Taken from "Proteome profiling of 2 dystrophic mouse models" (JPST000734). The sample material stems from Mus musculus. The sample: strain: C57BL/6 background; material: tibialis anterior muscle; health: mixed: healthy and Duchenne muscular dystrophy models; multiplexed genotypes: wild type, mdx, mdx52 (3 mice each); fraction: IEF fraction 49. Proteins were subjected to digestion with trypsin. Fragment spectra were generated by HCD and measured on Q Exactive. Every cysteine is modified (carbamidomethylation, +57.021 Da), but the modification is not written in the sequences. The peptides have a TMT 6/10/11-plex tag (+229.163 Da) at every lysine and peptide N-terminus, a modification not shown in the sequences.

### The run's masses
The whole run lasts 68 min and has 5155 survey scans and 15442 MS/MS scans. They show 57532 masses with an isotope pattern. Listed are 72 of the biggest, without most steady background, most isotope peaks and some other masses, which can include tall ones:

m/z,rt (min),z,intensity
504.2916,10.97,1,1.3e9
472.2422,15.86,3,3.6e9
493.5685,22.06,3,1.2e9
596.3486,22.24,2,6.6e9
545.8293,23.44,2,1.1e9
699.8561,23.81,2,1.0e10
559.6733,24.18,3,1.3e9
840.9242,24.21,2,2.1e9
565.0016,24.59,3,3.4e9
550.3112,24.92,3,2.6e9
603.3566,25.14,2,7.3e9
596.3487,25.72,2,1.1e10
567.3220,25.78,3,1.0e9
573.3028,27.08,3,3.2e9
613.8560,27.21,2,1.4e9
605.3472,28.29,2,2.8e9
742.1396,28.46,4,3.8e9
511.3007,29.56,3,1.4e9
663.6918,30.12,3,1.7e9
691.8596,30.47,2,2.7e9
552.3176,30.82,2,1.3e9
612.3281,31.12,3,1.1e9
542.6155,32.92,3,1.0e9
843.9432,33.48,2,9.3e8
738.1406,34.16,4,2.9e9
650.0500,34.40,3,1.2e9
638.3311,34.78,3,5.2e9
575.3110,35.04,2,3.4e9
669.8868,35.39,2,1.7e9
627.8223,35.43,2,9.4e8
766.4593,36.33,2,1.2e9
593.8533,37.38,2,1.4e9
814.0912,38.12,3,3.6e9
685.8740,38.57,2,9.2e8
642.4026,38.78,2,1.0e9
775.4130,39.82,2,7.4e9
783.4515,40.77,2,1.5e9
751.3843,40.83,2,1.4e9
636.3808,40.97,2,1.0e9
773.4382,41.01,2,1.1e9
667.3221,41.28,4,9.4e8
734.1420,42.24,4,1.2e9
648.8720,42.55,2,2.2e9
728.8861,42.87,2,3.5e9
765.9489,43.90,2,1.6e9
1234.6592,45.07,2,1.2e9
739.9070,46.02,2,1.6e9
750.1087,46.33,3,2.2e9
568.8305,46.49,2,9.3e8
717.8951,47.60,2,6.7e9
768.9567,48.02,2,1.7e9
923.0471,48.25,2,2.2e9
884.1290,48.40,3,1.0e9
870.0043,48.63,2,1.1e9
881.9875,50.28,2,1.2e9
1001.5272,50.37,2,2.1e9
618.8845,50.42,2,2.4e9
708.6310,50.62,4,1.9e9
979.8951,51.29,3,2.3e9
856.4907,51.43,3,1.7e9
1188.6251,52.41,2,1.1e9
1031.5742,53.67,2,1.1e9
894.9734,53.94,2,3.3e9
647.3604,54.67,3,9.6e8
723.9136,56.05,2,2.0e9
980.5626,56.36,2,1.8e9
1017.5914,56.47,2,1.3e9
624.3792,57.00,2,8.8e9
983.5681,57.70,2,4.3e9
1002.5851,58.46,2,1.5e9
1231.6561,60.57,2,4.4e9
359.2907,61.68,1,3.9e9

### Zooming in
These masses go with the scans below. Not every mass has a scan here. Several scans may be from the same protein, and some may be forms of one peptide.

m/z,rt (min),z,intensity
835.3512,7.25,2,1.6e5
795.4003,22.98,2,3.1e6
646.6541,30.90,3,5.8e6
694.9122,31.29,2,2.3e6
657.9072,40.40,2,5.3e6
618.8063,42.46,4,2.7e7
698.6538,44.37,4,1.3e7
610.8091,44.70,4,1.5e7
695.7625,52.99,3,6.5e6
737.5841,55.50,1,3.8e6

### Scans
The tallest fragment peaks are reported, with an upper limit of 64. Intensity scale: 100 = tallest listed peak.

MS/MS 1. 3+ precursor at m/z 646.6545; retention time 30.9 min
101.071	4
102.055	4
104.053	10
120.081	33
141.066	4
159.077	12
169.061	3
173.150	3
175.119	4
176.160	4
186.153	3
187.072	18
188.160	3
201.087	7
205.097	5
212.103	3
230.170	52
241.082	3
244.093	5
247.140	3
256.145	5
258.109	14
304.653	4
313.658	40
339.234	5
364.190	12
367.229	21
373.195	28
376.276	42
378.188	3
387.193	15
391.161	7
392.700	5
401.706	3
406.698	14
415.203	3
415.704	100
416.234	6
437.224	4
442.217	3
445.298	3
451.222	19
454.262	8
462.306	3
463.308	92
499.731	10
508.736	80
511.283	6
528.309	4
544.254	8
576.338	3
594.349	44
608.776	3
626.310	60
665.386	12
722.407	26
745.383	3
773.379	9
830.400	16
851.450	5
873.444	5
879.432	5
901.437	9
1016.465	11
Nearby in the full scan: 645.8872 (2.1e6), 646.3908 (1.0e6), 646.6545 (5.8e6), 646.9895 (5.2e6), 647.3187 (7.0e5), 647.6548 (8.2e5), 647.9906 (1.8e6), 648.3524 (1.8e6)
Top candidate: HSGDFGADAQ(deam)GAMSK (99%)
Source protein: Myoglobin (Mb, P04247)
Fragment annotation: 104.053 (imm M), 120.081 (imm F), 159.077 (internal-AD-CO), 187.072 (internal-AD), 201.087 (internal-AQ(deam)), 205.097 (internal-FG), 230.170 (whole tag), 244.093 (internal-GAD), 247.140 (b3-H2O++), 256.145 (b3++), 258.109 (internal-ADA), 304.653 (b4-H2O++), 313.658 (b4++), 339.234 (a1), 367.229 (b1), 376.276 (y1), 378.188 (b5-H2O++), 387.193 (b5++), 391.161 (internal-DFGA), 406.698 (b6-H2O++), 415.704 (b6++), 442.217 (b7-H2O++), 445.298 (y2-H2O), 451.222 (b7++), 454.262 (b2), 463.308 (y2), 499.731 (b8-H2O++), 508.736 (b8++), 511.283 (b3), 544.254 (b9++), 576.338 (y3-H2O), 594.349 (y3), 608.776 (b10++), 626.310 (b4), 665.386 (y4), 722.407 (y5), 745.383 (a5), 773.379 (b5), 830.400 (b6), 851.450 (y6), 873.444 (a7), 901.437 (b7), 1016.465 (b8)

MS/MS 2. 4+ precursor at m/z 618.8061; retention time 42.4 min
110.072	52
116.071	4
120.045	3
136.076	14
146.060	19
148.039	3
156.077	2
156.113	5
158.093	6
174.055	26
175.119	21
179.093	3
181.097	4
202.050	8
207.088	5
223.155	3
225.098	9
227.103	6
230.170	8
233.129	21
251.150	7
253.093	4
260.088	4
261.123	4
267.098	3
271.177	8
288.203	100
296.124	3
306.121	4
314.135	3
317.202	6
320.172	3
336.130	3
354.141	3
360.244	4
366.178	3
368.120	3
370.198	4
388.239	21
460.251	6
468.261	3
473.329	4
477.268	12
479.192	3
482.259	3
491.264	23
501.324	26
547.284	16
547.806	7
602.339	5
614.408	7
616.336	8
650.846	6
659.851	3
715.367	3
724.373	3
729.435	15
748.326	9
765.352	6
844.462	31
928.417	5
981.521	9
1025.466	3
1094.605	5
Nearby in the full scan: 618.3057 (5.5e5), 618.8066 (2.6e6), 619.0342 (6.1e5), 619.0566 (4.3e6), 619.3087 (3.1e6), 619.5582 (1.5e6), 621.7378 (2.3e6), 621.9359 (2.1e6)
Top candidate: SALLDDHLHSEPYW(diox)SGDLR (90%)
Source protein: SUN domain-containing protein 2 (Sun2, Q8BJS4)
Fragment annotation: 110.072 (imm H), 136.076 (imm Y), 158.093 (y1-NH3), 175.119 (y1), 207.088 (internal-HS-H2O), 223.155 (internal-HL-CO), 225.098 (internal-HS), 227.103 (internal-EP), 230.170 (whole tag), 233.129 (internal-PY-CO), 251.150 (internal-HL), 253.093 (internal-DH), 260.088 (internal-SGD), 261.123 (internal-PY), 271.177 (y2-NH3), 288.203 (y2), 296.124 (internal-SEP-H2O), 314.135 (internal-SEP), 317.202 (b1), 336.130 (internal-HSE-H2O), 354.141 (internal-HSE), 360.244 (a2), 366.178 (internal-DHL), 368.120 (internal-DDH), 388.239 (b2), 460.251 (y4), 473.329 (a3), 479.192 (internal-PYW(diox)), 482.259 (b7-H2O++), 491.264 (b7++), 501.324 (b3), 547.284 (y5), 547.806 (b8++), 614.408 (b4), 616.336 (b9++), 650.846 (b10-H2O++), 659.851 (b10++), 715.367 (b11-H2O++), 724.373 (b11++), 729.435 (b5), 748.326 (y6-NH3), 765.352 (y6), 844.462 (b6), 928.417 (y7), 981.521 (b7), 1025.466 (y8), 1094.605 (b8)

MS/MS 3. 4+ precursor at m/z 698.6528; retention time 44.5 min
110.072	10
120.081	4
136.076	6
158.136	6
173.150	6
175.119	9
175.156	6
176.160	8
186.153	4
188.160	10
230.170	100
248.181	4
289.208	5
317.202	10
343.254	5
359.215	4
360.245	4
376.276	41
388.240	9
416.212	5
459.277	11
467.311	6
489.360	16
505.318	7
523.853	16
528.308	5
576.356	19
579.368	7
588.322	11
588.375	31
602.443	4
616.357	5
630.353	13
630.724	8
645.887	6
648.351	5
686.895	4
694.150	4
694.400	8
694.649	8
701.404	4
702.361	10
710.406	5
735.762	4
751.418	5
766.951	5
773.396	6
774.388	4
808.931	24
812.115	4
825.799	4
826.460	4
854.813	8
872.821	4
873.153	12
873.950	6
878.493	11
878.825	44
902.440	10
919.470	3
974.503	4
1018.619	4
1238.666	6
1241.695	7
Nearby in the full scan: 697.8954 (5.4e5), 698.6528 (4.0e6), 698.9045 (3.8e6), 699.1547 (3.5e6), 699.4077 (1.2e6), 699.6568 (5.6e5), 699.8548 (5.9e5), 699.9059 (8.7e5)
Top candidate: SAAENAEKIEDELKAEK (99%)
Source protein: Isoform 2 of Leucine-rich repeat flightless-interacting protein 1 (Lrrfip1, Q3UZ39-2) (or a close relative)
Fragment annotation: 230.170 (whole tag), 289.208 (a1), 317.202 (b1), 360.245 (a2), 376.276 (y1), 388.240 (b2), 459.277 (b3), 467.311 (y4++), 505.318 (y2), 523.853 (y5++), 576.356 (y3), 579.368 (y6-H2O++), 588.322 (b4), 588.375 (y6++), 630.353 (b8++), 630.724 (y10+++), 645.887 (y7++), 686.895 (b9++), 694.150 (p-H2O++++), 694.400 (p-NH3++++), 694.649 (p-NH3++++ M+1), 701.404 (y8-H2O++), 702.361 (b5), 710.406 (y8++), 751.418 (b10++), 766.951 (y9++), 773.396 (b6), 808.931 (b11++), 825.799 (y16+++), 902.440 (b7), 1241.695 (b8-H2O)

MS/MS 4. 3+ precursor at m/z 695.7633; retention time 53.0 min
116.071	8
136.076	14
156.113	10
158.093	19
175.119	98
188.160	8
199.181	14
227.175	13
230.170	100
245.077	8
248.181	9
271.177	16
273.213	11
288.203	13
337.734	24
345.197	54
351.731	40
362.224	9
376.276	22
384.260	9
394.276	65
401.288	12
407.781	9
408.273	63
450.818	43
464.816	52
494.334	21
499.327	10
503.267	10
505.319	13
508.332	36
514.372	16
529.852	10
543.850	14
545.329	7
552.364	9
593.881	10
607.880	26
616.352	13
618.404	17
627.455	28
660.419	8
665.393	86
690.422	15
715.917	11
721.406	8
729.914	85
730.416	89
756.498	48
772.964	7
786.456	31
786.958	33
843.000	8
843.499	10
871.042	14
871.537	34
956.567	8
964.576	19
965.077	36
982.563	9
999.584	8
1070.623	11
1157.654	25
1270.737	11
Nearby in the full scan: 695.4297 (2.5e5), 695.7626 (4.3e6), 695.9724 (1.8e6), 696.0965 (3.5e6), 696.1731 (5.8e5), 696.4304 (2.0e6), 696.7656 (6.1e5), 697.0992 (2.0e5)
Top candidate: DKLLSAQDEILLLR (99%)
Source protein: Sarcolemmal membrane-associated protein (Slmap, Q3URD3)
Fragment annotation: 158.093 (y1-NH3), 175.119 (y1), 199.181 (internal-LL-CO), 227.175 (internal-LL), 230.170 (whole tag), 245.077 (internal-DE), 271.177 (y2-NH3), 288.203 (y2), 345.197 (b1), 351.731 (b2++), 384.260 (y3-NH3), 401.288 (y3), 408.273 (b3++), 464.816 (b4++), 499.327 (b5-H2O++), 508.332 (b5++), 514.372 (y4), 543.850 (b6++), 607.880 (b7++), 627.455 (y5), 665.393 (b8++), 721.406 (b9-NH3++), 729.914 (b9++), 730.416 (b9++ M+1), 756.498 (y6), 786.456 (b10++), 786.958 (b10++ M+1), 843.000 (b11++), 843.499 (b11++ M+1), 871.042 (y13++), 982.563 (y8-NH3), 999.584 (y8), 1070.623 (y9), 1157.654 (y10), 1270.737 (y11)

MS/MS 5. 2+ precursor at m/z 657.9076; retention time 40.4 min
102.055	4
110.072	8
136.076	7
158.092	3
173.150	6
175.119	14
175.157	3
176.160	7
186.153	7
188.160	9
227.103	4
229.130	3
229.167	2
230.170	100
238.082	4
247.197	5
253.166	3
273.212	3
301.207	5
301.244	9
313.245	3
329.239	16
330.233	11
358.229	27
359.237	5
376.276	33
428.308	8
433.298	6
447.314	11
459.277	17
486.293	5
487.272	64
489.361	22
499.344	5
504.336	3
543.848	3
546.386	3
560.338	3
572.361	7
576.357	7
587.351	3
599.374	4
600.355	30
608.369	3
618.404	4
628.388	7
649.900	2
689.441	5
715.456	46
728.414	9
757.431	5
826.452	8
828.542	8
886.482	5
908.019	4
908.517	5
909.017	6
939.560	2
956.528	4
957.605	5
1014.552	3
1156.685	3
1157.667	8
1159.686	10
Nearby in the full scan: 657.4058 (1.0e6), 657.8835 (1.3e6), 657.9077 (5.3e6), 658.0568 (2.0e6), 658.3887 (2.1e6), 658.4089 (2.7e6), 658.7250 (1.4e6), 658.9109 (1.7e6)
Top candidate: QELPELK (99%)
Source protein: Glycerophosphocholine phosphodiesterase GPCPD1 (Gpcpd1, Q8C0L9)
Fragment annotation: 102.055 (imm E), 227.103 (internal-PE), 230.170 (whole tag), 330.233 (a1), 358.229 (b1), 376.276 (y1), 459.277 (a2), 487.272 (b2), 489.361 (y2), 572.361 (a3), 600.355 (b3), 618.404 (y3), 715.456 (y4), 826.452 (b5), 828.542 (y5)
Likely also present: VVAEEEQLRLEAK (3+, m/z 658.06): 428.308 (b2), 447.314 (y2), 499.344 (b3), 576.357 (y3), 628.388 (b4), 689.441 (y4), 757.431 (b5)

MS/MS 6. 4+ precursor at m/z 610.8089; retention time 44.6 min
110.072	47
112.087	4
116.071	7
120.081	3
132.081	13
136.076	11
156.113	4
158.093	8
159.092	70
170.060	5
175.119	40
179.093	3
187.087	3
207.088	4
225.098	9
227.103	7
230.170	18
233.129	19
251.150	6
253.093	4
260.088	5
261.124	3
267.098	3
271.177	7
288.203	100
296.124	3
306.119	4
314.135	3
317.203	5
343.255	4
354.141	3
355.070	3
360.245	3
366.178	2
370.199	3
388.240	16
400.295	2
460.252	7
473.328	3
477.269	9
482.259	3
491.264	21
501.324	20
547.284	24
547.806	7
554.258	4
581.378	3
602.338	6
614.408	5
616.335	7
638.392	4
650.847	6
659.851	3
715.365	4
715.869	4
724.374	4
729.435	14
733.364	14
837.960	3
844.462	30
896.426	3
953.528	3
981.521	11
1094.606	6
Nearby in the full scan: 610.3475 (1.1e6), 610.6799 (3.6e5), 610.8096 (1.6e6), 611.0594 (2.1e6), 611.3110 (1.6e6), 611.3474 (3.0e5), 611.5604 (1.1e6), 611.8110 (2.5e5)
Against scan 2, the neutral mass is about 31.99 Da lighter. Recurring here: scan 2's b8++, b9++, b10++, b11++, y1, y2, y4 and y5. Moved by the same mass: that scan's y6 to 733.364, y7 to 896.426.
Top candidate: SALLDDHLHSEPYWSGDLR (99%)
Source protein: SUN domain-containing protein 2 (Sun2, Q8BJS4)
Fragment annotation: 110.072 (imm H), 112.087 (imm R-NH3), 136.076 (imm Y), 158.093 (y1-NH3), 159.092 (imm W), 175.119 (y1), 207.088 (internal-HS-H2O), 225.098 (internal-HS), 227.103 (internal-EP), 230.170 (whole tag), 233.129 (internal-PY-CO), 251.150 (internal-HL), 253.093 (internal-DH), 260.088 (internal-SGD), 261.124 (internal-PY), 271.177 (y2-NH3), 288.203 (y2), 296.124 (internal-SEP-H2O), 314.135 (internal-SEP), 317.203 (b1), 354.141 (internal-HSE), 360.245 (a2), 366.178 (internal-DHL), 388.240 (b2), 460.252 (y4), 473.328 (a3), 482.259 (b7-H2O++), 491.264 (b7++), 501.324 (b3), 547.284 (y5), 547.806 (b8++), 614.408 (b4), 616.335 (b9++), 650.847 (b10-H2O++), 659.851 (b10++), 724.374 (b11++), 729.435 (b5), 733.364 (y6), 844.462 (b6), 896.426 (y7), 953.528 (a7), 981.521 (b7), 1094.606 (b8)

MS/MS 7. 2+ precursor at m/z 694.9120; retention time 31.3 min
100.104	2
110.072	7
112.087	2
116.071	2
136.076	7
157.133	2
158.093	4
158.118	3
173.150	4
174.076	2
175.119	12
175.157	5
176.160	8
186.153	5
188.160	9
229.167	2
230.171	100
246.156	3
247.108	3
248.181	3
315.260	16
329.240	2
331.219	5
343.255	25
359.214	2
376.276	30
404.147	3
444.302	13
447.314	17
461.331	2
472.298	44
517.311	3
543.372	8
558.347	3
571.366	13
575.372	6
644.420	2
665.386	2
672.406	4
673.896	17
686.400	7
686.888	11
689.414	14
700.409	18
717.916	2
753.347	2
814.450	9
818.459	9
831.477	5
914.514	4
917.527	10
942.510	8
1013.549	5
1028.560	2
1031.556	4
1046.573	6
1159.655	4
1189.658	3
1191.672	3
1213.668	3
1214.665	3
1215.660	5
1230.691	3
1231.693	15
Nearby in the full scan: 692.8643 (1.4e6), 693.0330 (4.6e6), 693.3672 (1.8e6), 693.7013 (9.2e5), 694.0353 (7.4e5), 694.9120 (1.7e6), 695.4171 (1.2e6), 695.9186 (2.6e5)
Top candidate: LEVENQAK (99%)
Source protein: Conserved oligomeric Golgi complex subunit 5 (Cog5, Q8C0L8)
Fragment annotation: 230.171 (whole tag), 315.260 (a1), 343.255 (b1), 376.276 (y1), 444.302 (a2), 447.314 (y2), 472.298 (b2), 543.372 (a3), 558.347 (y3-NH3), 571.366 (b3), 575.372 (y3), 686.400 (p-NH3++), 689.414 (y4), 700.409 (b4), 814.450 (b5), 818.459 (y5), 914.514 (a6), 917.527 (y6), 942.510 (b6), 1013.549 (b7), 1028.560 (y7-H2O), 1046.573 (y7)

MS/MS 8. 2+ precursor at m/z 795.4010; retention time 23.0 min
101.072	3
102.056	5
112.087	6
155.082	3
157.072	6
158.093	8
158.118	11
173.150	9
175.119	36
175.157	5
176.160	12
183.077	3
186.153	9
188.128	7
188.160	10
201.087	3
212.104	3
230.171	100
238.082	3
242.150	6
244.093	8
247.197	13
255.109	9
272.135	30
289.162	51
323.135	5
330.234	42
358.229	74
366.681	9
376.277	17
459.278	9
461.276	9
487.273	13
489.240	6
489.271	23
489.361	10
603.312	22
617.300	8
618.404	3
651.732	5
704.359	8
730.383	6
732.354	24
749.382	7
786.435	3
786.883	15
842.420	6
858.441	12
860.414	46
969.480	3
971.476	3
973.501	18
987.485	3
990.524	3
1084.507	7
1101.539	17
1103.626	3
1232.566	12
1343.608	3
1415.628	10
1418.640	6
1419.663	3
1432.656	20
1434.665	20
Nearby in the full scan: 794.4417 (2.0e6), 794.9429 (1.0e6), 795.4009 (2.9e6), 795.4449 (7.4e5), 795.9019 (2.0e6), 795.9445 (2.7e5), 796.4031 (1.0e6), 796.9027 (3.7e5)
Top candidate: QMNEQLQAENR (99%)
Source protein: Protein phosphatase 1 regulatory subunit (Ppp1r12b, A6H644)
Fragment annotation: 101.072 (imm Q), 102.056 (imm E), 112.087 (imm R-NH3), 158.093 (y1-NH3), 175.119 (y1), 183.077 (internal-AE-H2O), 201.087 (internal-AE), 230.171 (whole tag), 242.150 (internal-QL), 244.093 (internal-NE), 272.135 (y2-NH3), 289.162 (y2), 330.234 (a1), 358.229 (b1), 461.276 (a2), 489.240 (y4), 489.271 (b2), 603.312 (b3), 617.300 (y5), 704.359 (a4), 730.383 (y6), 732.354 (b4), 786.883 (p-NH3++), 858.441 (y7), 860.414 (b5), 969.480 (y8-H2O), 973.501 (b6), 987.485 (y8), 1084.507 (y9-NH3), 1232.566 (y10)

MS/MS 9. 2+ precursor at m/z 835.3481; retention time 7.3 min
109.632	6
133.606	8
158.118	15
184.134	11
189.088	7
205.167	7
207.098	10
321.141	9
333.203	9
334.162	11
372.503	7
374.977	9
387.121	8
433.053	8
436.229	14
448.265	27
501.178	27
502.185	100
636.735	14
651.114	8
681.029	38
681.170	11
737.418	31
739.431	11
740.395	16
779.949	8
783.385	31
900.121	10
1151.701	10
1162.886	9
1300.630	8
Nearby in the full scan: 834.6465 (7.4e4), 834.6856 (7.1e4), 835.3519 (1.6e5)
Top candidate: no peptide assigned

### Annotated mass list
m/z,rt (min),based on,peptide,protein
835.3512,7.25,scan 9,no label,-
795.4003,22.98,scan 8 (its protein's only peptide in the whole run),QMNEQLQAENR,Ppp1r12b (rests on one peptide)
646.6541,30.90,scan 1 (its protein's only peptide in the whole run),HSGDFGADAQ(deam)GAMSK,Mb (rests on one peptide)
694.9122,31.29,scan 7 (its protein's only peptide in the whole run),LEVENQAK,Cog5 (rests on one peptide)
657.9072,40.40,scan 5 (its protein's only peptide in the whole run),QELPELK,Gpcpd1 (rests on one peptide)
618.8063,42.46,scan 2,SALLDDHLHSEPYW(diox)SGDLR,Sun2
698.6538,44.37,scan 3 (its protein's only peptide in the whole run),SAAENAEKIEDELKAEK,Lrrfip1 (or a close relative) (rests on one peptide)
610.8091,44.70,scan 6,SALLDDHLHSEPYWSGDLR,Sun2
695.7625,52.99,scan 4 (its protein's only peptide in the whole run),DKLLSAQDEILLLR,Slmap (rests on one peptide)
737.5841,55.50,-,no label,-